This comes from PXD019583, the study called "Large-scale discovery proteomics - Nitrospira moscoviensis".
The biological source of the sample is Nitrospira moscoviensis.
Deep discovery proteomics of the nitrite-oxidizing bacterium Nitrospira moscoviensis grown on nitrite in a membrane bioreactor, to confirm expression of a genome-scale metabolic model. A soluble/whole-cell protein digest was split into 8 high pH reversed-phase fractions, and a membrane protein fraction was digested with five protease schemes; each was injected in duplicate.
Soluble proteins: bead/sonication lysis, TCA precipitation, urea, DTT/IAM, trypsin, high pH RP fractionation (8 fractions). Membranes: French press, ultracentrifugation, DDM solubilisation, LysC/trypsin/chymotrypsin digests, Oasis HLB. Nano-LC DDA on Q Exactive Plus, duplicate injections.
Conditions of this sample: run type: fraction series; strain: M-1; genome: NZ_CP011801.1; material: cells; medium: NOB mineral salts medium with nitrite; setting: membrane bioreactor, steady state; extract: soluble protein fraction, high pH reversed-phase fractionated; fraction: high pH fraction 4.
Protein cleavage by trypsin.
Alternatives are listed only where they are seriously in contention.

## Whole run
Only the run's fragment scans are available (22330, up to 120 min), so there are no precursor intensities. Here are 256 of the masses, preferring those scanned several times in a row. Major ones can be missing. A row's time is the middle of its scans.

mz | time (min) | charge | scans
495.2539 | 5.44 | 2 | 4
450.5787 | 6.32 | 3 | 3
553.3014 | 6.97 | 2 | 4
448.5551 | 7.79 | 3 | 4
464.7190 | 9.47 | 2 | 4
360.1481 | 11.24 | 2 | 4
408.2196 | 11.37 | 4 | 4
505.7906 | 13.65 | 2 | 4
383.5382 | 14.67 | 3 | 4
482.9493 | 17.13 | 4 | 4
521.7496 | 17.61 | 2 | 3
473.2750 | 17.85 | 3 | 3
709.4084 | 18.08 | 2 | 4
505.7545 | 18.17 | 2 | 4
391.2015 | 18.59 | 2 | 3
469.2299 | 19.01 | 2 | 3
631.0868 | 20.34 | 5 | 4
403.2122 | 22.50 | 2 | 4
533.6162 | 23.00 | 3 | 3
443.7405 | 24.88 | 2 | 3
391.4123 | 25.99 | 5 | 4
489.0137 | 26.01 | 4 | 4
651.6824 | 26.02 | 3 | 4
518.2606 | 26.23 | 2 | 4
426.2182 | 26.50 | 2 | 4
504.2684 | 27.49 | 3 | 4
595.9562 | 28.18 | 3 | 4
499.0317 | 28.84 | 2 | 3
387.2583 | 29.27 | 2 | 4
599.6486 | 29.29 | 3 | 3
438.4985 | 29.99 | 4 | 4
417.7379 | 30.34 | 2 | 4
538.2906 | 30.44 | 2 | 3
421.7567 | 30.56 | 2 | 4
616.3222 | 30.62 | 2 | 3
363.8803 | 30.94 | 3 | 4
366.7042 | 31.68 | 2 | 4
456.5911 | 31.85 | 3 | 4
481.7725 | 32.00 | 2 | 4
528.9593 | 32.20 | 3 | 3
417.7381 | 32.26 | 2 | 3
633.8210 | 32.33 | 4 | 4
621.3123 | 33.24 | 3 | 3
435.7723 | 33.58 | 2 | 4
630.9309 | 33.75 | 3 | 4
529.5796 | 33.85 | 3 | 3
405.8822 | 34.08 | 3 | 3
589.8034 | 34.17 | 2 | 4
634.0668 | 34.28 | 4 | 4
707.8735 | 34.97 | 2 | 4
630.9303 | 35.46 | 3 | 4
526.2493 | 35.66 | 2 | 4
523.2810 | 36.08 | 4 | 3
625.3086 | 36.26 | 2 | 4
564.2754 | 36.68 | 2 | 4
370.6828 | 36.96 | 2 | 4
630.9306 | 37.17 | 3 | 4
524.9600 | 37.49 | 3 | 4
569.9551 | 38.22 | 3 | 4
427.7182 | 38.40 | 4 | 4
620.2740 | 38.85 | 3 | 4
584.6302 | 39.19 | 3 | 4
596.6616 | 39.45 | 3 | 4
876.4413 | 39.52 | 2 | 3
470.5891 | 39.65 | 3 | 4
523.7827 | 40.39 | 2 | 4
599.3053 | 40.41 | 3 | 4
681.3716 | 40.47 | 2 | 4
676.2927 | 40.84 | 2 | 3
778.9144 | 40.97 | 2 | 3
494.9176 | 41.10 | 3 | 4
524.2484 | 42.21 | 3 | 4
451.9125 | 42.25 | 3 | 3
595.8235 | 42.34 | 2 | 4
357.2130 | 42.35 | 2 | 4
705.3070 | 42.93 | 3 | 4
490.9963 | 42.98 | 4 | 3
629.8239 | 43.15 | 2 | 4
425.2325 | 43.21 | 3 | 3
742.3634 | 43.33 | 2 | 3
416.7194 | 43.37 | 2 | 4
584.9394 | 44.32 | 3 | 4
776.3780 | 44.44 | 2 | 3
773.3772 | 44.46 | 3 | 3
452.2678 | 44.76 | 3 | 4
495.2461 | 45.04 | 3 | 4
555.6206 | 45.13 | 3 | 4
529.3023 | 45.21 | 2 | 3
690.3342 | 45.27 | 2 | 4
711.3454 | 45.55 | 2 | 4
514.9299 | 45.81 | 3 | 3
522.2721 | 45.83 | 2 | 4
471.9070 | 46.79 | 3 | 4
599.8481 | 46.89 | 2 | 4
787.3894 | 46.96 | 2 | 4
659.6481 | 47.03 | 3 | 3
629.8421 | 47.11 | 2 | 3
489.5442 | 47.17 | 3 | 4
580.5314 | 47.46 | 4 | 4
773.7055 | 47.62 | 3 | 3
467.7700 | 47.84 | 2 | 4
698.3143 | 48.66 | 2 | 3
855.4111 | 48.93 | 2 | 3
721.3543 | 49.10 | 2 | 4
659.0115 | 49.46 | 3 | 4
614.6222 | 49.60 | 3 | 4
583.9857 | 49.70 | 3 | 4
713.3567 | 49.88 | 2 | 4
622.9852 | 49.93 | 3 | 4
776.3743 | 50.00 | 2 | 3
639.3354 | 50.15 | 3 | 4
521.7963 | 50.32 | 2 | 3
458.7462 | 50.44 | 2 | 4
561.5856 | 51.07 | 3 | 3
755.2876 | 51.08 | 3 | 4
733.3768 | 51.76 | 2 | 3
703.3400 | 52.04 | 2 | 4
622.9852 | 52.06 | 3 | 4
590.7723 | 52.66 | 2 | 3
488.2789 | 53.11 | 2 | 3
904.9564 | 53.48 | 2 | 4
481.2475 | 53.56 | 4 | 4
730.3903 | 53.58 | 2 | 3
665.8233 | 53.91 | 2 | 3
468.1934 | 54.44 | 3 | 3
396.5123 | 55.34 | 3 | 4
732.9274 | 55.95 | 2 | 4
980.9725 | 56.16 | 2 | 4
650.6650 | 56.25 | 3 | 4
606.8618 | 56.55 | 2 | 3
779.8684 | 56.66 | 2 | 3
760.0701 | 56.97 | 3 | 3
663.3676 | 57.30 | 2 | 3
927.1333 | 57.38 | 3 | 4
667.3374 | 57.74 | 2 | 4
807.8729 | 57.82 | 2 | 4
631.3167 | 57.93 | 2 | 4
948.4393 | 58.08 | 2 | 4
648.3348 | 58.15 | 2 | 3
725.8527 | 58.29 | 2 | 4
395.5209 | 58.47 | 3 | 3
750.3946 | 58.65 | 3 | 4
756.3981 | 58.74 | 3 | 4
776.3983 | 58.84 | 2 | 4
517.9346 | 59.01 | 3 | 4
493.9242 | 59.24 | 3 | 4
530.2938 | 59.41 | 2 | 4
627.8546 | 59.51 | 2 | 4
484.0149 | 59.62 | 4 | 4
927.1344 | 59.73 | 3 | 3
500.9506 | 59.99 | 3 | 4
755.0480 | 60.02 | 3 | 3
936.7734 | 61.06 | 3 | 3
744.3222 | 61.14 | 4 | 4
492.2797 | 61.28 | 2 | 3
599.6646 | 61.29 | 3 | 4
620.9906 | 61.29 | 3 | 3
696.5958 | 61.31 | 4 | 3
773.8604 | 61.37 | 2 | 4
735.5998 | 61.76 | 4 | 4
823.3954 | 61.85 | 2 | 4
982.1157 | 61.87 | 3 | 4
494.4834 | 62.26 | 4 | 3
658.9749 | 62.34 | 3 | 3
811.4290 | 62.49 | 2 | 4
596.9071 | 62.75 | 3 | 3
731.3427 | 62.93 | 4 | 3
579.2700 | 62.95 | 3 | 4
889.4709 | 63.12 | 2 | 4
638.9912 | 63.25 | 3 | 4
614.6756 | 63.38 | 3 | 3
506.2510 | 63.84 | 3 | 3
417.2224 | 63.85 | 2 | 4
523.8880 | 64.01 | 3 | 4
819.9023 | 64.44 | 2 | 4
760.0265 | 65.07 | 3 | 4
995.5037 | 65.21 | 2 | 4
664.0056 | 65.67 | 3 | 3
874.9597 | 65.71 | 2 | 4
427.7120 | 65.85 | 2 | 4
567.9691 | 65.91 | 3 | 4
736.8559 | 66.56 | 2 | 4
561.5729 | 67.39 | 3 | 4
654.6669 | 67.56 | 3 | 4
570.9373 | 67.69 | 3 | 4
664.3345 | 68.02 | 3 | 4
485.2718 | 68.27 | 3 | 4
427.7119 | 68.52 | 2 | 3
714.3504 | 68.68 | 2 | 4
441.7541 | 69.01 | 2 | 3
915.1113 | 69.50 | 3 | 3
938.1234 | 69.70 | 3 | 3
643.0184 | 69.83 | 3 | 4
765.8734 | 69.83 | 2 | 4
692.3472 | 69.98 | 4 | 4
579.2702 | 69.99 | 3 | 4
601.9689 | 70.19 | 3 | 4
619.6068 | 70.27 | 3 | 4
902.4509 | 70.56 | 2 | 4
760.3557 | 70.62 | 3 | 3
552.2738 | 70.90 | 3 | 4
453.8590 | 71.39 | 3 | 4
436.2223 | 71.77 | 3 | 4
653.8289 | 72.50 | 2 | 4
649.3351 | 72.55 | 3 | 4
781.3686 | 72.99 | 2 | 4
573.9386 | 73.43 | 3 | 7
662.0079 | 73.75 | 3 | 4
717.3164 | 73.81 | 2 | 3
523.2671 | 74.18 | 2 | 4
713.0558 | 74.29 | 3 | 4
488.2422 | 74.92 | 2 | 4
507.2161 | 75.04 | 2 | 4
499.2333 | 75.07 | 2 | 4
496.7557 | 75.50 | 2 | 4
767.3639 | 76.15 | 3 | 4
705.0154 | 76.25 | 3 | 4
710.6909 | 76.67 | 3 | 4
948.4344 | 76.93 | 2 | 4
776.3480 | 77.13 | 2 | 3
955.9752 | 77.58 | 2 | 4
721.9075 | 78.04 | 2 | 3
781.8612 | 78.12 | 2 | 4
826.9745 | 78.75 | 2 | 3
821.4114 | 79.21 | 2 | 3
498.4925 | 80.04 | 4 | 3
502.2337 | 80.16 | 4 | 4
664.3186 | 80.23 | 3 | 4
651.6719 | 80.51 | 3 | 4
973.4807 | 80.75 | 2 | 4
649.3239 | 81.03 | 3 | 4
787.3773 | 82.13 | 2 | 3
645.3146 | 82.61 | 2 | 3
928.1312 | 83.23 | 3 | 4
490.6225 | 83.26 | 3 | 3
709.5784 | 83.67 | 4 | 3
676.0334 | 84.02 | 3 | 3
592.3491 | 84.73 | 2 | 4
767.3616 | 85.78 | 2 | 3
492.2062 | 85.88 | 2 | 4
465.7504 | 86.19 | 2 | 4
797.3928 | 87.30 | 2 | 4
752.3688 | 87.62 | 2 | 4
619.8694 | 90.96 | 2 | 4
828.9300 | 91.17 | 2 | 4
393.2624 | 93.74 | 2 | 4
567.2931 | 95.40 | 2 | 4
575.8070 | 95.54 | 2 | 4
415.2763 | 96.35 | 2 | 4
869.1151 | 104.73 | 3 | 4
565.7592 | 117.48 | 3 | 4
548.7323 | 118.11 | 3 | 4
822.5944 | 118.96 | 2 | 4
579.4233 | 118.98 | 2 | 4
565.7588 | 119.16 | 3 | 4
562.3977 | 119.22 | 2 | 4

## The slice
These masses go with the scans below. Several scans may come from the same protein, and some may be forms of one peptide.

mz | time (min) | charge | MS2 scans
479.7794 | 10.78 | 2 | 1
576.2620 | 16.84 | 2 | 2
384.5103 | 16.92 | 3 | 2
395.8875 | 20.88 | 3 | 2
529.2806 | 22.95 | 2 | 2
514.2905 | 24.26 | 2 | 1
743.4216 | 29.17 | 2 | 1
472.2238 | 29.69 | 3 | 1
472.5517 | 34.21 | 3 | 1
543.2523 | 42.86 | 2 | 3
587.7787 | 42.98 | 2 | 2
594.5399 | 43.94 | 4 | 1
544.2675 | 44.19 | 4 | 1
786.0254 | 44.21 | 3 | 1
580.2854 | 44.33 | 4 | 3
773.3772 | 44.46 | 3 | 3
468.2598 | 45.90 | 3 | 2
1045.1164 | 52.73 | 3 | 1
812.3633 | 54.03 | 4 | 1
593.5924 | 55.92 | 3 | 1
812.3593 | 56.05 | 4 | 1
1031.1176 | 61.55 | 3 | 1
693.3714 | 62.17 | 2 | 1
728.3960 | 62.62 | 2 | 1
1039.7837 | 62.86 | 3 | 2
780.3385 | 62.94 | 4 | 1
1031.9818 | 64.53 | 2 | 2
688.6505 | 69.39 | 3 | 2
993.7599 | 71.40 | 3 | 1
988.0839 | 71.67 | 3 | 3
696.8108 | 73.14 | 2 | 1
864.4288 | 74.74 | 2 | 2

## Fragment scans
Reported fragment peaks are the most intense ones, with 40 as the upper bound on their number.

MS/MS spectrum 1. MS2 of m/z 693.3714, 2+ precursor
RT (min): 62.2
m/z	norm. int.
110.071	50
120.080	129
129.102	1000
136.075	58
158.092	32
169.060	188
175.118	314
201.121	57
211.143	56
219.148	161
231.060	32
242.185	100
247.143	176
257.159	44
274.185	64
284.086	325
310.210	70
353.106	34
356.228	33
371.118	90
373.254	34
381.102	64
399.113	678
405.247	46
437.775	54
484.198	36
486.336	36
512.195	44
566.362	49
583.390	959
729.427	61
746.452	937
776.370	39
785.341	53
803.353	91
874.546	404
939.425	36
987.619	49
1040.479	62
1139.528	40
Interpreted peaks: 175.118: y1 | 274.185: y2 | 373.254: y3 | 486.336: y4 | 583.390: y5 | 746.452: y6 | 874.546: y7 | 437.775: y7^2 | 169.060: b2 | 284.086: b3 | 399.113: b4 | 512.195: b5 | 803.353: b7 | 158.092: y1-17 | 257.159: y2-17 | 356.228: y3-17 | 566.362: y5-17 | 729.427: y6-17 | 381.102: b4-18 | 785.341: b7-18 | 371.118: a4 | 484.198: a5 | 211.143: int PL | 231.060: int DD | 242.185: int LK | 310.210: int PLV | 405.247: int LKY | 136.075: immonium Y
Proposed peptide: AN(-nh3)DDLKYPLVVR
Certainty: moderate
Alternative assignments: none found

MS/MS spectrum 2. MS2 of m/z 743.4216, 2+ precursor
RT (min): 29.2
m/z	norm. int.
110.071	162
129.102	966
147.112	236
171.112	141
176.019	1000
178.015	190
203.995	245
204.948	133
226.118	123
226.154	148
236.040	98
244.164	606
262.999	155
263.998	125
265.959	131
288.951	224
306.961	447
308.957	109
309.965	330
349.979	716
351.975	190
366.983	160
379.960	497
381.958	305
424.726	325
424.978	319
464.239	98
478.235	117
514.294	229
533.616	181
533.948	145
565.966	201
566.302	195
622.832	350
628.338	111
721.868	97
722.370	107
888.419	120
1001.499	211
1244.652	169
Interpreted peaks: 147.112: y1 | 244.164: y2 | 1244.652: y12 | 622.832: y12^2 | 129.102: y1-18 | 226.154: y2-18
Proposed peptide: KLPAGFSNKGEIPK
Certainty: weak
Alternative assignments: none found

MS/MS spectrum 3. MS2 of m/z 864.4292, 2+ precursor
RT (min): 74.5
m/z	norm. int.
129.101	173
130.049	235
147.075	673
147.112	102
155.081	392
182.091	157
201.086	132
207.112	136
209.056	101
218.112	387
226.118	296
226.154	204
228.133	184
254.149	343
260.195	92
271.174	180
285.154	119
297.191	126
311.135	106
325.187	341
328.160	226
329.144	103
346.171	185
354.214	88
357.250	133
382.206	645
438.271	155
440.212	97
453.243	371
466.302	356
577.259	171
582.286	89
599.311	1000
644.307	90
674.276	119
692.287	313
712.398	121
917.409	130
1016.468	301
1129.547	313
Interpreted peaks: 147.075: y1 | 218.112: y2 | 346.171: y3 | 599.311: y6 | 712.398: y7 | 577.259: b5 | 692.287: b6 | 917.409: b9 | 1016.468: b10 | 1129.547: b11 | 130.049: y1-17 | 201.086: y2-17 | 328.160: y3-18 | 329.144: y3-17 | 582.286: y6-17 | 226.118: b2-18 | 674.276: b6-18 | 155.081: int PG | 228.133: int VQ | 254.149: int PGV | 285.154: int GVQ | 325.187: int PGAV | 382.206: int PGVQ | 438.271: int PGAVI | 453.243: int PGVQA
Proposed peptide: DKEGFDPGAVIPGVQAQ
Certainty: very strong
Alternative assignments: none found

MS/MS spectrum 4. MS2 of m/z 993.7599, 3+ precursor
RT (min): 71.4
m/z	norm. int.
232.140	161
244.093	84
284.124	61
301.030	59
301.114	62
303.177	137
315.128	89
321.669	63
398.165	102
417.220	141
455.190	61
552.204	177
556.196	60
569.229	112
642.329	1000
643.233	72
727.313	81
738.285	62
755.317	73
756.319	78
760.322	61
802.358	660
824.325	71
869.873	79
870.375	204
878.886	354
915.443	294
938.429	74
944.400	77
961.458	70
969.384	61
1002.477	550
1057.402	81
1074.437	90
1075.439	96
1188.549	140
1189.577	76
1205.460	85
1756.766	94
Interpreted peaks: 232.140: y2 | 303.177: y3 | 417.220: y4 | 642.329: y6 | 321.669: y6^2 | 802.358: y7 | 915.443: y8 | 1002.477: y9 | 1188.549: y10 | 1756.766: y16 | 878.886: y16^2 | 301.114: b3 | 1074.437: b11 | 869.873: y16-18^2 | 870.375: y16-17^2 | 556.196: b6-18 | 643.233: b7-18 | 1057.402: b11-17 | 244.093: int DQ | 284.124: int PGE | 315.128: int DQA | 398.165: int PGEN | 455.190: int PGENG | 569.229: int PGENGN | 1075.439: b11+i
Proposed peptide: NADGSESVDQAM(ox)PGENGNWSLC(cam)PQNAGR with an M+2 precursor
Certainty: strong
Alternative assignments: none found

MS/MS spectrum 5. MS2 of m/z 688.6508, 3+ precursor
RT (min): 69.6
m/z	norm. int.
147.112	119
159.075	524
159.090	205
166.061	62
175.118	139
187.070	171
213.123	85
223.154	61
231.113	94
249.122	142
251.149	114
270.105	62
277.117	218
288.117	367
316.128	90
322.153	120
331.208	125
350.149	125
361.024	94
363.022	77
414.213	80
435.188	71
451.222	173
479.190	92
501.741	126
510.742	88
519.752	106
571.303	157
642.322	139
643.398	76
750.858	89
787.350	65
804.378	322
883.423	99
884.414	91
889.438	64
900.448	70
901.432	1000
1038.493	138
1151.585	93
Interpreted peaks: 175.118: y1 | 331.208: y3 | 804.378: y7 | 901.432: y8 | 451.222: y8^2 | 1038.493: y9 | 519.752: y9^2 | 1151.585: y10 | 750.858: y12^2 | 159.075: b2 | 288.117: b3 | 435.188: b4 | 787.350: y7-17 | 883.423: y8-18 | 884.414: y8-17 | 510.742: y9-18^2 | 270.105: b3-18 | 187.070: int GE | 223.154: int IH-28 | 249.122: int EF-28 | 251.149: int IH | 277.117: int EF | 316.128: int EW | 322.153: int WY-28 | 350.149: int WY | 414.213: int YIH | 479.190: int EWY | 159.090: immonium W
Proposed peptide: TGEFEWYIHPN(deam)TQEGVR
Certainty: weak
Alternative assignments: TGEFEWYIHPNTQ(deam)EGVR (very weak)
The fragments leave the site open.

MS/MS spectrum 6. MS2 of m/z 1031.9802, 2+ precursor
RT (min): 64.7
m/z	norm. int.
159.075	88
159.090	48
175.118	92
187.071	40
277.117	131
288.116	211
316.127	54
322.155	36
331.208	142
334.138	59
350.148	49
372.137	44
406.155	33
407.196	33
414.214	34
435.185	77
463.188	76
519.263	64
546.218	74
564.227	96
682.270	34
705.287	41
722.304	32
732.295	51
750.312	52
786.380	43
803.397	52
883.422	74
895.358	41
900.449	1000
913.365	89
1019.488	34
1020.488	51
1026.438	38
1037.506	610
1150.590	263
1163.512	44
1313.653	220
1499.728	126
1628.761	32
Interpreted peaks: 175.118: y1 | 331.208: y3 | 803.397: y7 | 900.449: y8 | 1037.506: y9 | 519.263: y9^2 | 1150.590: y10 | 1313.653: y11 | 1499.728: y12 | 1628.761: y13 | 159.075: b2 | 288.116: b3 | 435.185: b4 | 564.227: b5 | 750.312: b6 | 913.365: b7 | 1163.512: b9 | 786.380: y7-17 | 883.422: y8-17 | 1019.488: y9-18 | 1020.488: y9-17 | 546.218: b5-18 | 732.295: b6-18 | 895.358: b7-18 | 187.071: int GE | 277.117: int EF | 316.127: int EW | 322.155: int WY-28 | 334.138: int GEF | 350.148: int WY | 406.155: int EFE | 414.214: int YIH | 159.090: immonium W
Proposed peptide: TGEFEWYIHPNTQEGVR
Certainty: very strong
Alternative assignments: none found

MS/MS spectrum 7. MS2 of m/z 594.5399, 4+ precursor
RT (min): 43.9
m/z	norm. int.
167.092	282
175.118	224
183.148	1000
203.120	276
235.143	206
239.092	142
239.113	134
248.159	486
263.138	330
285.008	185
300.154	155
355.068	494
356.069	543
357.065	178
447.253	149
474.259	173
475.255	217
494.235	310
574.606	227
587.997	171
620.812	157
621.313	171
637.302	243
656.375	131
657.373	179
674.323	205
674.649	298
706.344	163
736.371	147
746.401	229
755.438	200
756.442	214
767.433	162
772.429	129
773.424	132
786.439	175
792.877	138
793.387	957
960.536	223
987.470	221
Interpreted peaks: 175.118: y1 | 637.302: y5 | 736.371: y6 | 793.387: y7 | 987.470: y8 | 494.235: y8^2 | 620.812: y11^2 | 792.877: y14^2 | 574.606: y15^3 | 674.323: y18^3 | 300.154: int IAD | 621.313: y11^2+i
Proposed peptide: SGPIADIHTNEPVGH(cam)GVNNSFR
Certainty: very weak
Alternative assignments: none found

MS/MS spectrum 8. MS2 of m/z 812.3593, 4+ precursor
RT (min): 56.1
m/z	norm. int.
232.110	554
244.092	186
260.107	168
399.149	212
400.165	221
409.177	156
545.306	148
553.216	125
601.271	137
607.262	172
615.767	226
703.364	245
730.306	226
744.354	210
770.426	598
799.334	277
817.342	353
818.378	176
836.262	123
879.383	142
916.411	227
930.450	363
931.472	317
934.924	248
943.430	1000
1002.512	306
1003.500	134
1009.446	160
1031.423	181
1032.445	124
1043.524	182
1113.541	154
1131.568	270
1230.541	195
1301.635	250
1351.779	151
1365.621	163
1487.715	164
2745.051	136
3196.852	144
Interpreted peaks: 545.306: y5 | 770.426: y7 | 930.450: y8 | 1043.524: y9 | 1487.715: y13 | 744.354: y13^2 | 943.430: y17^2 | 601.271: b6 | 730.306: b7 | 817.342: b8 | 409.177: b8^2 | 916.411: b9 | 1031.423: b10 | 1230.541: b12 | 615.767: b12^2 | 1113.541: y10-17 | 934.924: y17-17^2 | 799.334: b8-18 | 400.165: b8-18^2 | 607.262: b12-17^2 | 244.092: int DQ | 399.149: int PGEN(deam)
Proposed peptide: RNADGSESVDQAMPGEN(deam)GNWSLC(cam)PQNAGRK
Certainty: strong
Alternative assignments: none found

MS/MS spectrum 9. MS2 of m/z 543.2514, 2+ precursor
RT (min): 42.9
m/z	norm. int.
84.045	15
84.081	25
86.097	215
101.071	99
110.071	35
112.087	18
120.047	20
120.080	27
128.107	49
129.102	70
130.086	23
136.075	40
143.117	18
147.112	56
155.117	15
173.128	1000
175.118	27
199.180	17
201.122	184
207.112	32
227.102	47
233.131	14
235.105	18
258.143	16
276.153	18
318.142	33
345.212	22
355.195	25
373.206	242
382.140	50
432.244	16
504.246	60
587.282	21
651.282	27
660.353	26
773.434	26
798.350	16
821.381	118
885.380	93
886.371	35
Interpreted peaks: 147.112: y1 | 276.153: y2 | 373.206: y3 | 504.246: y4 | 651.282: y5 | 798.350: y6 | 885.380: y7 | 201.122: b2 | 129.102: y1-18 | 130.086: y1-17 | 258.143: y2-18 | 355.195: y3-18 | 587.282: y5-64 | 821.381: y7-64 | 173.128: a2 | 207.112: int SF-28 | 227.102: int PE | 235.105: int SF | 382.140: int SFM(ox) | 84.045: immonium E-18 | 84.081: immonium K-17 | 120.080: immonium F
Proposed peptide: TVSFM(ox)MPEK
Certainty: very strong
Alternative assignments: none found
Probable second peptide in the scan: SLIIVESPTK/2 at m/z 543.82, with 345.212: y3 | 432.244: y4 | 660.353: y6 | 773.434: y7

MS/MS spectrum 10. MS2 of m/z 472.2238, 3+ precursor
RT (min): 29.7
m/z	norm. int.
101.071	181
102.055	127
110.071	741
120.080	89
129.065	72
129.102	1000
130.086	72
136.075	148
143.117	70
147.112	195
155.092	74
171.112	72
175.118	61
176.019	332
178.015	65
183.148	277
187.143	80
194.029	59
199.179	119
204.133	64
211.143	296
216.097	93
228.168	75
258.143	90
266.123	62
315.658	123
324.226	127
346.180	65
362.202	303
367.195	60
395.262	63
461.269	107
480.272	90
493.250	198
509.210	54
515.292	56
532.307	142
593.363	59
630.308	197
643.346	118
Interpreted peaks: 175.118: y1 | 346.180: y3 | 493.250: y4 | 630.308: y5 | 315.658: y5^2 | 266.123: b2 | 509.210: b5 | 101.071: immonium Q | 110.071: immonium H | 120.080: immonium F | 136.075: immonium Y
Proposed peptide: HQAGDYIHFNGR
Certainty: very strong
Alternative assignments: none found

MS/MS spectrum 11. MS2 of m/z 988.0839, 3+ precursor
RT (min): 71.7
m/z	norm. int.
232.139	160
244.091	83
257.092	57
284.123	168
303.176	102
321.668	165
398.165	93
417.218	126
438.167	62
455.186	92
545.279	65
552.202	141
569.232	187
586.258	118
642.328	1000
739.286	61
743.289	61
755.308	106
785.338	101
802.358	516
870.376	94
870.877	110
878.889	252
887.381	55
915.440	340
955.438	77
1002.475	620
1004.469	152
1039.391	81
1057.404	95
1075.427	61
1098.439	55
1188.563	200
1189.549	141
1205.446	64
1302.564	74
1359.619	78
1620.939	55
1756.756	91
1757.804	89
Interpreted peaks: 232.139: y2 | 303.176: y3 | 417.218: y4 | 545.279: y5 | 642.328: y6 | 321.668: y6^2 | 802.358: y7 | 915.440: y8 | 1002.475: y9 | 1188.563: y10 | 1359.619: y12 | 878.889: y16^2 | 1302.564: y24^2 | 785.338: y7-17 | 870.376: y16-17^2 | 743.289: b8-17 | 1057.404: b11-17 | 244.091: int DQ | 284.123: int PGE | 398.165: int PGEN | 455.186: int PGENG | 569.232: int PGENGN | 870.877: y16-17^2+i
Proposed peptide: NADGSESVDQAMPGENGNWSLC(cam)PQNAGR with an M+1 precursor
Certainty: moderate
Alternative assignments: N(deam)ADGSESVDQAMPGENGNWSLC(cam)PQNAGR (very weak)
Either deamidation, or the instrument picked a heavier isotope.

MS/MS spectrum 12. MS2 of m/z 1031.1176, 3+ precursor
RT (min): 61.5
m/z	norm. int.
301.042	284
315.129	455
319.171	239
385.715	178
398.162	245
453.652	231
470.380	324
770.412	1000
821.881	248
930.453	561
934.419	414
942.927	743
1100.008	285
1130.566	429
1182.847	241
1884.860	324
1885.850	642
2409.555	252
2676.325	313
Interpreted peaks: 770.412: y7 | 385.715: y7^2 | 930.453: y8 | 1130.566: y10 | 1884.860: y17 | 942.927: y17^2 | 934.419: y17-17^2 | 315.129: int DQA | 398.162: int PGEN | 1885.850: y17+i
Proposed peptide: NADGSESVDQAMPGENGNWSLC(cam)PQNAGRK with an M+2 precursor
Certainty: weak
Alternative assignments: none found

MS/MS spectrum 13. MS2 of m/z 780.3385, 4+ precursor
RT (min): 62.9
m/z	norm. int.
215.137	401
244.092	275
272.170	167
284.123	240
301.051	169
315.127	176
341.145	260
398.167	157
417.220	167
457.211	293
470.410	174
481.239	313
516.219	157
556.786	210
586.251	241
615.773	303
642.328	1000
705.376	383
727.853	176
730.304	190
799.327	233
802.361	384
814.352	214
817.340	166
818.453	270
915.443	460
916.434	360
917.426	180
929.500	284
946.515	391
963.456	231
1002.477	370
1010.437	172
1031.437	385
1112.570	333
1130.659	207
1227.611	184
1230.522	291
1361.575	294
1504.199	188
Interpreted peaks: 417.220: y4 | 642.328: y6 | 802.361: y7 | 915.443: y8 | 1002.477: y9 | 457.211: b4 | 730.304: b7 | 817.340: b8 | 1031.437: b10 | 516.219: b10^2 | 1230.522: b12 | 615.773: b12^2 | 1361.575: b13 | 799.327: b8-18 | 244.092: int DQ | 284.123: int PGE | 315.127: int DQA | 398.167: int PGEN
Proposed peptide: RNADGSESVDQAMPGENGNWSLC(cam)PQNAGR with an M+1 precursor
Certainty: weak
Alternative assignments: RNADGSESVDQAMPGEN(deam)GNWSLC(cam)PQNAGR (very weak); RNADGSESVDQAMPGENGN(deam)WSLC(cam)PQNAGR (very weak)
Either deamidation, or the instrument picked a heavier isotope.

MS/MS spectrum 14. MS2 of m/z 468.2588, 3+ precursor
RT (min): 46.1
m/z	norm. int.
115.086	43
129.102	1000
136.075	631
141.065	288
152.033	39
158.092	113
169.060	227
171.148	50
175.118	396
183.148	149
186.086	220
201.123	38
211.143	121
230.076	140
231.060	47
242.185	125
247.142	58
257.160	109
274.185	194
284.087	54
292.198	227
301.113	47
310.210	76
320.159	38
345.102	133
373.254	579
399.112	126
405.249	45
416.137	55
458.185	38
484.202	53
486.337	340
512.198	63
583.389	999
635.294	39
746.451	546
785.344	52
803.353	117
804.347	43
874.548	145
Interpreted peaks: 175.118: y1 | 274.185: y2 | 373.254: y3 | 486.337: y4 | 583.389: y5 | 292.198: y5^2 | 746.451: y6 | 874.548: y7 | 186.086: b2 | 301.113: b3 | 416.137: b4 | 257.160: y2-17 | 169.060: b2-17 | 284.087: b3-17 | 399.112: b4-17 | 512.198: b5-17 | 320.159: b6-18^2 | 803.353: b7-17 | 158.092: a2 | 183.148: int PL-28 | 211.143: int PL | 230.076: int ND | 231.060: int DD | 242.185: int LK | 310.210: int PLV | 345.102: int NDD | 405.249: int LKY | 458.185: int NDDL | 136.075: immonium Y
Proposed peptide: ANDDLKYPLVVR
Certainty: very strong
Alternative assignments: none found

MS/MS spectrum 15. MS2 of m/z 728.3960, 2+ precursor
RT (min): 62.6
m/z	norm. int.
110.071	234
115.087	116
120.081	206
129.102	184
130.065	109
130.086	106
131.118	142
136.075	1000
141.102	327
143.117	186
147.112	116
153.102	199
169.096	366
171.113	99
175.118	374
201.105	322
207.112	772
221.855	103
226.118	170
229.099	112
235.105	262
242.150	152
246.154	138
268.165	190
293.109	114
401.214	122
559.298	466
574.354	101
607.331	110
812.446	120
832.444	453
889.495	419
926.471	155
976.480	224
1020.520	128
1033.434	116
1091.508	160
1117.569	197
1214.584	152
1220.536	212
Interpreted peaks: 147.112: y1 | 574.354: y6 | 889.495: y9 | 559.298: y11^2 | 171.113: b2 | 268.165: b3 | 129.102: y1-18 | 130.086: y1-17 | 153.102: b2-18 | 143.117: a2
Proposed peptide: GLPAPMN(deam)TVLTAAAK
Certainty: strong
Alternative assignments: none found

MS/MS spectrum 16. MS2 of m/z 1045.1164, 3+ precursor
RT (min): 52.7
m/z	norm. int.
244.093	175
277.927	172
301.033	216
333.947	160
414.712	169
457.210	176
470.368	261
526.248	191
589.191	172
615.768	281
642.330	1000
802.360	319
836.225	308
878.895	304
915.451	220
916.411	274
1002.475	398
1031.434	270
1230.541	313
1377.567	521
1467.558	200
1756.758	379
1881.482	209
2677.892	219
Relative to scan 8, the neutral mass is about 113.08 Da lighter. The peaks in common include that scan's b9, b10, b12 and b12^2.
Interpreted peaks: 642.330: y6 | 802.360: y7 | 915.451: y8 | 1002.475: y9 | 1756.758: y16 | 878.895: y16^2 | 457.210: b4 | 916.411: b9 | 1031.434: b10 | 1230.541: b12 | 615.768: b12^2 | 1377.567: b13 | 244.093: int DQ
Proposed peptide: RNADGSESVDQAM(ox)PGENGNWSLC(cam)PQNAGR
Certainty: strong
Alternative assignments: none found

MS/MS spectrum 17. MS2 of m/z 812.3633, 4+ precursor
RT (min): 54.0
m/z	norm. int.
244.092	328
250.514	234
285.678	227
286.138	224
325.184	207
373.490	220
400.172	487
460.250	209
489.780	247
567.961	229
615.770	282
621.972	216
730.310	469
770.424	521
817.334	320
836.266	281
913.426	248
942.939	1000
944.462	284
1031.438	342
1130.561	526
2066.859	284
Interpreted peaks: 770.424: y7 | 1130.561: y10 | 942.939: y17^2 | 730.310: b7 | 817.334: b8 | 1031.438: b10 | 615.770: b12^2 | 913.426: y8-17 | 400.172: b8-18^2 | 244.092: int DQ
Proposed peptide: RNADGSESVDQAMPGENGNWSLC(cam)PQNAGRK with an M+1 precursor
Certainty: weak
Alternative assignments: none found

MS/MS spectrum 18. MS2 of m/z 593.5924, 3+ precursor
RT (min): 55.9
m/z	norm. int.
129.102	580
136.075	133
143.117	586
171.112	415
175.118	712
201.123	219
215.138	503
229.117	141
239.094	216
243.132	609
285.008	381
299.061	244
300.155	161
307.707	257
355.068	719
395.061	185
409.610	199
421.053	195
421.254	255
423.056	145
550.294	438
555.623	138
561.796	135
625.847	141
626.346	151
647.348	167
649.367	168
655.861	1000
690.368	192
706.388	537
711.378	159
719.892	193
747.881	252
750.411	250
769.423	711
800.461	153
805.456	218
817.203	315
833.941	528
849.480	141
Interpreted peaks: 175.118: y1 | 421.254: y3 | 550.294: y4 | 649.367: y5 | 750.411: y6 | 849.480: y7 | 817.203: b7
Proposed peptide: NDHPANDIVTVEFVR with an iron(III) ion in place of three protons (+52.911 Da) (unlocalised)
Certainty: strong
Alternative assignments: none found

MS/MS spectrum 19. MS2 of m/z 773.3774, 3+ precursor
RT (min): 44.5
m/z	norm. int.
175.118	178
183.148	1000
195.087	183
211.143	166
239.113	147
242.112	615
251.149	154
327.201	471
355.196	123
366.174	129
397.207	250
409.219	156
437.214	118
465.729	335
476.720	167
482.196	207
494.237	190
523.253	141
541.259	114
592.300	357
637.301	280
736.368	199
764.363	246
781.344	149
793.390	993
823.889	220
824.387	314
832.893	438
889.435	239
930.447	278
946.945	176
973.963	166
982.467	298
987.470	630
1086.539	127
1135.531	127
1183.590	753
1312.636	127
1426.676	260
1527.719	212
Interpreted peaks: 175.118: y1 | 409.219: y3 | 637.301: y5 | 736.368: y6 | 793.390: y7 | 930.447: y8 | 465.729: y8^2 | 987.470: y9 | 494.237: y9^2 | 1086.539: y10 | 1183.590: y11 | 592.300: y11^2 | 1312.636: y12 | 1426.676: y13 | 1527.719: y14 | 764.363: y14^2 | 832.893: y15^2 | 889.435: y16^2 | 946.945: y17^2 | 982.467: y18^2 | 242.112: b3 | 355.196: b4 | 541.259: b6 | 1135.531: b11 | 823.889: y15-18^2 | 824.387: y15-17^2 | 973.963: y18-17^2 | 327.201: a4 | 183.148: int PI-28 | 195.087: int GH | 211.143: int PI | 239.113: int HT | 251.149: int IH | 366.174: int DIH | 397.207: int PIAD | 437.214: int ADIH | 482.196: int HTNE
Proposed peptide: SGPIADIHTNEPVGHGVNNSFR
Certainty: very strong
Alternative assignments: none found

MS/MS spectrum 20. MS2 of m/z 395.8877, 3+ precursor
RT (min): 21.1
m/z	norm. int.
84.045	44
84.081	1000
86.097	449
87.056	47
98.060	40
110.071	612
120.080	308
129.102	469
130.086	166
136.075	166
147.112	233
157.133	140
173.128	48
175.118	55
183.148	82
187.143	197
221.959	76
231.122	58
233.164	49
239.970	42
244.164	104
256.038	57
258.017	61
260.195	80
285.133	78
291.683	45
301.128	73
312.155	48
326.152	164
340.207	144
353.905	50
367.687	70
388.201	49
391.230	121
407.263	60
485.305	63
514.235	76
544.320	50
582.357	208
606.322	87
Interpreted peaks: 147.112: y1 | 260.195: y2 | 407.263: y3 | 544.320: y4 | 129.102: y1-18 | 130.086: y1-17 | 84.081: immonium K-17 | 86.097: immonium L/I | 87.056: immonium N | 110.071: immonium H | 120.080: immonium F | 136.075: immonium Y
Proposed peptide: KHYNVHFIK
Certainty: very strong
Alternative assignments: none found

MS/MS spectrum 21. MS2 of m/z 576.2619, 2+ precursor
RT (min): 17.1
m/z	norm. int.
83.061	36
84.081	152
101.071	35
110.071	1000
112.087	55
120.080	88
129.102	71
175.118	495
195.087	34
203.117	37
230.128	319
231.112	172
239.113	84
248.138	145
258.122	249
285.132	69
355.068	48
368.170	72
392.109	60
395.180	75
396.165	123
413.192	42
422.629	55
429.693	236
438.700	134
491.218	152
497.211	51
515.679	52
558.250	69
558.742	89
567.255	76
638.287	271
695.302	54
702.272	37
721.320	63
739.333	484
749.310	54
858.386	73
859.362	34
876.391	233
Interpreted peaks: 175.118: y1 | 491.218: y4 | 638.287: y5 | 739.333: y6 | 876.391: y7 | 438.700: y7^2 | 413.192: b3 | 721.320: y6-18 | 858.386: y7-18 | 859.362: y7-17 | 429.693: y7-18^2 | 258.122: b2-18 | 395.180: b3-18 | 396.165: b3-17 | 497.211: b4-17 | 101.071: a1 | 248.138: a2 | 567.255: prec-18^2 | 239.113: int HT | 285.132: int FH | 110.071: immonium H | 112.087: immonium R-17 | 120.080: immonium F
Proposed peptide: QFHTFSNDR
Certainty: very strong
Alternative assignments: none found

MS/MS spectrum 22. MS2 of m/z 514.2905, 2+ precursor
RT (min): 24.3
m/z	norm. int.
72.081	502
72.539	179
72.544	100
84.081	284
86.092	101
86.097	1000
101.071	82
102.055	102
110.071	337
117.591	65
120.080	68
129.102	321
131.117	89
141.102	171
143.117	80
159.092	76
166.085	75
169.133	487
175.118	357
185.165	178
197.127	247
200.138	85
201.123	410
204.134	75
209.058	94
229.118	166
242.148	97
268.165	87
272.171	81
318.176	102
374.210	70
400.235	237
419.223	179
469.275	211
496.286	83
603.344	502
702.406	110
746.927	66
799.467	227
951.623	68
Interpreted peaks: 204.134: y2 | 318.176: y4 | 419.223: y5 | 603.344: y7 | 702.406: y8 | 799.467: y9 | 400.235: y9^2 | 229.118: b2 | 129.102: y1-18 | 201.123: a2 | 169.133: int PV-28 | 197.127: int PV | 268.165: int PVA | 72.081: immonium V | 84.081: immonium K-17 | 86.097: immonium L/I | 102.055: immonium E
Proposed peptide: VEPVAITGGGK
Certainty: very strong
Alternative assignments: none found

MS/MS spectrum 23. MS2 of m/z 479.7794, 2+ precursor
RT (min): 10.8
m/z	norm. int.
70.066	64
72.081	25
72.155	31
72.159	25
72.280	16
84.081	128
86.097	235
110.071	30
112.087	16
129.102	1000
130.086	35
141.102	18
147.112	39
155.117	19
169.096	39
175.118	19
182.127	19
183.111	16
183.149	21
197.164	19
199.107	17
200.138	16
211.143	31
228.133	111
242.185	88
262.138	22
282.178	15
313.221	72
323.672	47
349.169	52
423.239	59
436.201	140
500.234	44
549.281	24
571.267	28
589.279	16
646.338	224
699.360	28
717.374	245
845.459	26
Interpreted peaks: 147.112: y1 | 262.138: y2 | 349.169: y3 | 436.201: y4 | 549.281: y5 | 646.338: y6 | 323.672: y6^2 | 717.374: y7 | 423.239: y8^2 | 242.185: b2 | 313.221: b3 | 129.102: y1-18 | 130.086: y1-17 | 699.360: y7-18 | 141.102: int AP-28 | 169.096: int AP | 183.149: int PI-28 | 200.138: int KA | 211.143: int PI | 282.178: int API | 500.234: int PISSD | 70.066: immonium P | 84.081: immonium K-17 | 86.097: immonium L/I
Proposed peptide: IKAPISSDK
Certainty: very strong
Alternative assignments: none found

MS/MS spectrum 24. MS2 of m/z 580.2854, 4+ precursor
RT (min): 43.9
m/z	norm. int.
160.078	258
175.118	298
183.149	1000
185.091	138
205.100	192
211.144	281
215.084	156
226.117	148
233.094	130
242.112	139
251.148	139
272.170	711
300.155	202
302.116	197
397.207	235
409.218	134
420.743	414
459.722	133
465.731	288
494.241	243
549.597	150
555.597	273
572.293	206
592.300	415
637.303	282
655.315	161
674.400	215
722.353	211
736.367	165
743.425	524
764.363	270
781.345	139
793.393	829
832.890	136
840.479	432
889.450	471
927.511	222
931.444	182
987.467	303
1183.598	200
Same neutral mass as scan 19, in a different charge state. Shared peaks include scan 19's y8^2, y9, y9^2, y11, y11^2, y14^2, y15^2 and y16^2.
Interpreted peaks: 175.118: y1 | 409.218: y3 | 637.303: y5 | 736.367: y6 | 793.393: y7 | 397.207: y7^2 | 465.731: y8^2 | 987.467: y9 | 494.241: y9^2 | 1183.598: y11 | 592.300: y11^2 | 764.363: y14^2 | 832.890: y15^2 | 555.597: y15^3 | 889.450: y16^2 | 655.315: y18^3 | 242.112: b3 | 183.149: int PI-28 | 211.144: int PI | 251.148: int IH | 300.155: int IAD
Proposed peptide: SGPIADIHTNEPVGHGVNNSFR
Certainty: very strong
Alternative assignments: none found

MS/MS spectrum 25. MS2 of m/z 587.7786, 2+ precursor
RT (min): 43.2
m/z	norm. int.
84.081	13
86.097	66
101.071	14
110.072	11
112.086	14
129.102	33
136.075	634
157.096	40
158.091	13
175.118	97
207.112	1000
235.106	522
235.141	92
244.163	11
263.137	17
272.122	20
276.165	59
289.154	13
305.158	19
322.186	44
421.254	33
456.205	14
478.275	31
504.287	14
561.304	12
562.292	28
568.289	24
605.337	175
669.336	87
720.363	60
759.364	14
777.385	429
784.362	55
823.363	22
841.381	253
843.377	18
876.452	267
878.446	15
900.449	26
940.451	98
Interpreted peaks: 175.118: y1 | 322.186: y2 | 421.254: y3 | 568.289: y4 | 669.336: y5 | 784.362: y6 | 841.381: y7 | 940.451: y8 | 235.106: b2 | 158.091: y1-17 | 305.158: y2-17 | 504.287: y4-64 | 605.337: y5-64 | 720.363: y6-64 | 777.385: y7-64 | 876.452: y8-64 | 207.112: a2 | 129.102: int VG-28 | 157.096: int VG | 235.141: int YV-28 | 263.137: int YV | 272.122: int VGD | 112.086: immonium R-17 | 136.075: immonium Y
Proposed peptide: AYVGDTM(ox)VFR
Certainty: very strong
Alternative assignments: none found

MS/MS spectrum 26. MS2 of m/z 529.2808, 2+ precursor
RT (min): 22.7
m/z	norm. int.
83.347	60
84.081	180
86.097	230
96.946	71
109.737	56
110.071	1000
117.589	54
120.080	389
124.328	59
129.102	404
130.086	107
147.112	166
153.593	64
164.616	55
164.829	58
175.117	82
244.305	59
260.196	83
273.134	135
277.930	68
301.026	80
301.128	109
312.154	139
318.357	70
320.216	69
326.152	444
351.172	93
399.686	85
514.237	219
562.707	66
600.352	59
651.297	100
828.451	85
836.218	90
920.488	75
Interpreted peaks: 147.112: y1 | 260.196: y2 | 920.488: y7 | 301.128: b2 | 514.237: b4 | 651.297: b5 | 326.152: b5^2 | 399.686: b6^2 | 129.102: y1-18 | 130.086: y1-17 | 273.134: a2 | 84.081: immonium K-17 | 86.097: immonium L/I | 110.071: immonium H | 120.080: immonium F
Proposed peptide: HYNVHFIK
Certainty: very strong
Alternative assignments: none found

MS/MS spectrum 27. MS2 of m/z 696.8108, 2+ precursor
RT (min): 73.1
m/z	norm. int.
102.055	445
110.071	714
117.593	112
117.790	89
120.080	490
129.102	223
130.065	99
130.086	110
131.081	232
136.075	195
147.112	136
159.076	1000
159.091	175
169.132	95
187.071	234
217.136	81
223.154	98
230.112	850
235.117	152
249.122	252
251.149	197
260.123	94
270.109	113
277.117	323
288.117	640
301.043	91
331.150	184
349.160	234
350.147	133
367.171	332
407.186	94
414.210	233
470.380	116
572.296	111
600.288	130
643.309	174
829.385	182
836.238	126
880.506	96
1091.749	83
Compared with scan 6, this peptide measures about 670.34 Da lighter. Recurring here: that scan's b2 and b3. Shifted by that mass: scan 6's y8 to 230.112 (y2 here), y9 to 367.171 (y3 here), y11 to 643.309 (y5 here), y12 to 829.385 (y6 here).
Interpreted peaks: 230.112: y2 | 367.171: y3 | 643.309: y5 | 829.385: y6 | 159.076: b2 | 288.117: b3 | 349.160: y3-18 | 350.147: y3-17 | 270.109: b3-18 | 131.081: a2 | 260.123: a3 | 187.071: int GE | 223.154: int IH-28 | 235.117: int HP | 249.122: int EF-28 | 251.149: int IH | 277.117: int EF | 414.210: int YIH | 600.288: int WYIH | 102.055: immonium E | 110.071: immonium H | 120.080: immonium F | 136.075: immonium Y | 159.091: immonium W
Proposed peptide: TGEFEWYIHPN
Certainty: very strong
Alternative assignments: none found

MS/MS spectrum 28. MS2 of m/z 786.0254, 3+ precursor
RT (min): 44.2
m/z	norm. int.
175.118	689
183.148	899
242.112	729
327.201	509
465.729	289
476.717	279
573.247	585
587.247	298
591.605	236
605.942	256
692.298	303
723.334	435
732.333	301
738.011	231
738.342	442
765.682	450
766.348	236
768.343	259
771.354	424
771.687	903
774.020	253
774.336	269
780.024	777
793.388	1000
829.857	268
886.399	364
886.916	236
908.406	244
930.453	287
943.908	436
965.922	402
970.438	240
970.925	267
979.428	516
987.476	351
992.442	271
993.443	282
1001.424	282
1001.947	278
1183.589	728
Interpreted peaks: 175.118: y1 | 793.388: y7 | 930.453: y8 | 465.729: y8^2 | 987.476: y9 | 1183.589: y11 | 965.922: y17^2 | 738.011: y20^3 | 242.112: b3 | 692.298: b7 | 587.247: b11^2 | 970.438: y9-17 | 992.442: y18-18^2 | 908.406: b18-18^2 | 780.024: prec-18^3 | 738.342: y20^3+i
Proposed peptide: SGPIADIHTNEPVGHGVNNSFR with a calcium ion in place of two protons (+37.947 Da) (unlocalised)
Certainty: weak
Alternative assignments: none found

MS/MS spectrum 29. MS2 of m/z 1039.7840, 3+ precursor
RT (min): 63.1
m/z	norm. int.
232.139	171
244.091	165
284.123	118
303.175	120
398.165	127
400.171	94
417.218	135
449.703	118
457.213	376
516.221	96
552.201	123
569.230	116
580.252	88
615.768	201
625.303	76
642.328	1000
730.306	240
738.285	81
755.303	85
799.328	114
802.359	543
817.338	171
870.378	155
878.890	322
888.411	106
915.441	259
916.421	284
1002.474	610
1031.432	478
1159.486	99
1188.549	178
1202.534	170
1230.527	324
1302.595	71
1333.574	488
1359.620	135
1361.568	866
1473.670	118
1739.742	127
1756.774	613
Relative to scan 16, the neutral mass is about 16.00 Da lighter. Shared peaks include that scan's b12, b12^2, y6, y7, y8, y9, y16 and y16^2. Moved by the same mass: that scan's b13 to 1361.568.
Interpreted peaks: 232.139: y2 | 303.175: y3 | 417.218: y4 | 642.328: y6 | 802.359: y7 | 915.441: y8 | 1002.474: y9 | 1188.549: y10 | 1302.595: y11 | 1359.620: y12 | 1473.670: y13 | 1756.774: y16 | 878.890: y16^2 | 457.213: b4 | 730.306: b7 | 817.338: b8 | 1031.432: b10 | 516.221: b10^2 | 1159.486: b11 | 580.252: b11^2 | 1230.527: b12 | 615.768: b12^2 | 1361.568: b13 | 625.303: y6-17 | 1739.742: y16-17 | 870.378: y16-17^2 | 799.328: b8-18 | 400.171: b8-18^2 | 449.703: b9-18^2 | 1202.534: a12 | 1333.574: a13 | 244.091: int DQ | 284.123: int PGE | 398.165: int PGEN | 569.230: int PGENGN
Proposed peptide: RNADGSESVDQAMPGENGNWSLC(cam)PQNAGR
Certainty: very strong
Alternative assignments: none found

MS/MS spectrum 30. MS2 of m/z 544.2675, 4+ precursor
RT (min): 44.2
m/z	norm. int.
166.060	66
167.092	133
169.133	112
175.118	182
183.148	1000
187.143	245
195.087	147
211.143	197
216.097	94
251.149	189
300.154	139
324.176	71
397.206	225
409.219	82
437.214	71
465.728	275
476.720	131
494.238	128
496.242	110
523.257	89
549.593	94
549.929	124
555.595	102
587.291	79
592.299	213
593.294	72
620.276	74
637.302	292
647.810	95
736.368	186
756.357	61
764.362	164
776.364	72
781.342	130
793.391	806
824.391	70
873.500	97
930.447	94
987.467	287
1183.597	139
Compared with scan 19, the neutral mass is about 144.07 Da lighter. Shared peaks include scan 19's y7, y8, y8^2, y9, y9^2, y11, y11^2 and y14^2.
Interpreted peaks: 175.118: y1 | 409.219: y3 | 523.257: y4 | 637.302: y5 | 736.368: y6 | 793.391: y7 | 930.447: y8 | 465.728: y8^2 | 987.467: y9 | 494.238: y9^2 | 1183.597: y11 | 592.299: y11^2 | 764.362: y14^2 | 555.595: y15^3 | 593.294: y16^3 | 211.143: b2 | 397.206: b4 | 324.176: b6^2 | 496.242: b9^2 | 620.276: y5-17 | 776.364: y7-17 | 647.810: y12-18^2 | 824.391: y15-17^2 | 183.148: a2 | 167.092: int GH-28 | 195.087: int GH | 216.097: int TN | 251.149: int IH | 300.154: int IAD | 437.214: int ADIH
Proposed peptide: PIADIHTNEPVGHGVNNSFR
Certainty: strong
Alternative assignments: none found

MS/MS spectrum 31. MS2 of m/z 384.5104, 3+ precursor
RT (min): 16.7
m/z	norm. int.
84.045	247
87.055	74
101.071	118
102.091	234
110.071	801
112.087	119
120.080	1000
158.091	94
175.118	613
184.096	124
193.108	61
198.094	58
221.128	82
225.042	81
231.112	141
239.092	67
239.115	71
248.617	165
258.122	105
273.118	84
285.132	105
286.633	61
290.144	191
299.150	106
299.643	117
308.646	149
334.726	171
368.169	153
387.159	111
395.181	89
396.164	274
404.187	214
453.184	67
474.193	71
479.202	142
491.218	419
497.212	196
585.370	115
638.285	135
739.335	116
Same neutral mass as scan 21, at another charge and at about the same time. Recurring here: scan 21's y1, y4, y5 and y6.
Interpreted peaks: 175.118: y1 | 290.144: y2 | 404.187: y3 | 491.218: y4 | 638.285: y5 | 739.335: y6 | 158.091: y1-17 | 273.118: y2-17 | 387.159: y3-17 | 474.193: y4-17 | 258.122: b2-18 | 395.181: b3-18 | 396.164: b3-17 | 198.094: b3-18^2 | 497.212: b4-17 | 248.617: b4-18^2 | 101.071: a1 | 239.115: int HT | 285.132: int FH | 84.045: immonium Q-17 | 87.055: immonium N | 110.071: immonium H | 112.087: immonium R-17 | 120.080: immonium F
Proposed peptide: QFHTFSNDR
Certainty: very strong
Alternative assignments: none found

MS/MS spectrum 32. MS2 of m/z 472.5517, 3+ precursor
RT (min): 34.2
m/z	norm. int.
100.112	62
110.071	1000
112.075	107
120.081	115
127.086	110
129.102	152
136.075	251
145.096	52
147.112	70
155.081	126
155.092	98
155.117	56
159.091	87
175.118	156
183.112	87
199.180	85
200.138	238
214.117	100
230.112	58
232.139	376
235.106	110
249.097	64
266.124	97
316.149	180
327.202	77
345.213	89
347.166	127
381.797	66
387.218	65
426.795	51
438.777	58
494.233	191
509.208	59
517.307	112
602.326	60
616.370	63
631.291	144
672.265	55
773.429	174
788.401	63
Compared with scan 10, the neutral mass is about 0.98 Da heavier. The peaks in common include scan 10's b2, b5 and y1. Moved by the same mass, divided by the ion's charge: that scan's y3 to 347.166, y4 to 494.233, y5 to 631.291, y5^2 to 316.149.
Interpreted peaks: 175.118: y1 | 232.139: y2 | 347.166: y3 | 494.233: y4 | 631.291: y5 | 316.149: y5^2 | 266.124: b2 | 509.208: b5 | 672.265: b6 | 249.097: b2-17 | 110.071: immonium H | 120.081: immonium F | 136.075: immonium Y
Proposed peptide: HQAGDYIHFN(deam)GR
Certainty: very strong
Alternative assignments: none found

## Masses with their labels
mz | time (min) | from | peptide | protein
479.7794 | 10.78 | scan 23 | IKAPISSDK | Plastocyanin-like domain-containing protein (A0A0K2GHG0)
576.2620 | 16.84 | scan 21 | QFHTFSNDR | Plastocyanin-like domain-containing protein (A0A0K2GHG0)
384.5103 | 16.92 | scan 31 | QFHTFSNDR | Plastocyanin-like domain-containing protein (A0A0K2GHG0)
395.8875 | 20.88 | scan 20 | KHYNVHFIK | Plastocyanin-like domain-containing protein (A0A0K2GHG0)
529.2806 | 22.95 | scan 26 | HYNVHFIK | Plastocyanin-like domain-containing protein (A0A0K2GHG0)
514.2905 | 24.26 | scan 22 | VEPVAITGGGK | Plastocyanin-like domain-containing protein (A0A0K2GHG0)
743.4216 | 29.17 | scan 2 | KLPAGFSNKGEIPK (uncertain) | Plastocyanin-like domain-containing protein (A0A0K2GHG0), if the peptide is right
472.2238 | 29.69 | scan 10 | HQAGDYIHFNGR | Plastocyanin-like domain-containing protein (A0A0K2GHG0)
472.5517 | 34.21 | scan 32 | HQAGDYIHFN(deam)GR | Plastocyanin-like domain-containing protein (A0A0K2GHG0)
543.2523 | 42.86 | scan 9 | TVSFM(ox)MPEK | Plastocyanin-like domain-containing protein (A0A0K2GHG0)
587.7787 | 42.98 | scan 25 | AYVGDTM(ox)VFR | Plastocyanin-like domain-containing protein (A0A0K2GHG0)
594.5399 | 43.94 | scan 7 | SGPIADIHTNEPVGH(cam)GVNNSFR (only a guess) | Plastocyanin-like domain-containing protein (A0A0K2GHG0), if the peptide is right
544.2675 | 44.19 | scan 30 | PIADIHTNEPVGHGVNNSFR | Plastocyanin-like domain-containing protein (A0A0K2GHG0)
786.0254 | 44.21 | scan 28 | SGPIADIHTNEPVGHGVNNSFR plus a calcium ion in place of two protons (+37.947 Da), site not determined (only a guess) | Plastocyanin-like domain-containing protein (A0A0K2GHG0), if the peptide is right
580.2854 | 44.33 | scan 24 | SGPIADIHTNEPVGHGVNNSFR | Plastocyanin-like domain-containing protein (A0A0K2GHG0)
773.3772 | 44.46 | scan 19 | SGPIADIHTNEPVGHGVNNSFR | Plastocyanin-like domain-containing protein (A0A0K2GHG0)
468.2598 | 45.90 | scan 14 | ANDDLKYPLVVR | Plastocyanin-like domain-containing protein (A0A0K2GHG0)
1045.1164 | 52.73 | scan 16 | RNADGSESVDQAM(ox)PGENGNWSLC(cam)PQNAGR | Plastocyanin-like domain-containing protein (A0A0K2GHG0)
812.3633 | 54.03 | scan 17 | RNADGSESVDQAMPGENGNWSLC(cam)PQNAGRK with an M+1 precursor (uncertain) | Plastocyanin-like domain-containing protein (A0A0K2GHG0), if the peptide is right
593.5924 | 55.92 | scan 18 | NDHPANDIVTVEFVR and an iron(III) ion in place of three protons (+52.911 Da), position not fixed by the fragments | Plastocyanin-like domain-containing protein (A0A0K2GHG0)
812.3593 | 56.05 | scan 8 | RNADGSESVDQAMPGEN(deam)GNWSLC(cam)PQNAGRK | Plastocyanin-like domain-containing protein (A0A0K2GHG0)
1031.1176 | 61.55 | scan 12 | NADGSESVDQAMPGENGNWSLC(cam)PQNAGRK with an M+2 precursor (uncertain) | Plastocyanin-like domain-containing protein (A0A0K2GHG0), if the peptide is right
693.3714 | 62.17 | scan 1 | AN(-nh3)DDLKYPLVVR (uncertain) | Plastocyanin-like domain-containing protein (A0A0K2GHG0), if the peptide is right
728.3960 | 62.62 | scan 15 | GLPAPMN(deam)TVLTAAAK | Plastocyanin-like domain-containing protein (A0A0K2GHG0)
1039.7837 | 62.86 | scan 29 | RNADGSESVDQAMPGENGNWSLC(cam)PQNAGR | Plastocyanin-like domain-containing protein (A0A0K2GHG0)
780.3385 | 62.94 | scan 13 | RNADGSESVDQAMPGENGNWSLC(cam)PQNAGR with an M+1 precursor (uncertain) | Plastocyanin-like domain-containing protein (A0A0K2GHG0)
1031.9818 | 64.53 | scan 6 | TGEFEWYIHPNTQEGVR | Plastocyanin-like domain-containing protein (A0A0K2GHG0)
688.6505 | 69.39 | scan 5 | TGEFEWYIHPN(deam)TQEGVR (site uncertain) | Plastocyanin-like domain-containing protein (A0A0K2GHG0)
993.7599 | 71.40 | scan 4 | NADGSESVDQAM(ox)PGENGNWSLC(cam)PQNAGR with an M+2 precursor | Plastocyanin-like domain-containing protein (A0A0K2GHG0)
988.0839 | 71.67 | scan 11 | NADGSESVDQAMPGENGNWSLC(cam)PQNAGR with an M+1 precursor (uncertain) | Plastocyanin-like domain-containing protein (A0A0K2GHG0)
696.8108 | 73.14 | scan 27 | TGEFEWYIHPN | Plastocyanin-like domain-containing protein (A0A0K2GHG0)
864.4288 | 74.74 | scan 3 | DKEGFDPGAVIPGVQAQ | Plastocyanin-like domain-containing protein (A0A0K2GHG0)

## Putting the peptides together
- Scans 3, 4, 5, 6, 8, 9, 10, 11, 13, 14, 15, 16, 18, 19, 20, 21, 22, 23, 24, 25, 26, 27, 29, 30, 31 and 32: 19 peptides of Plastocyanin-like domain-containing protein (NITMOv2_3660, A0A0K2GHG0). These scans cover residues 121-131, 185-201, 262-287, 559-567, 703-740, 774-785, 853-867, 918-932, 984-1005, 1041-1049, 1105-1114 and 1168-1179 of its 1614 residues. Scans 1, 2, 7, 12, 17 and 28 may belong here too.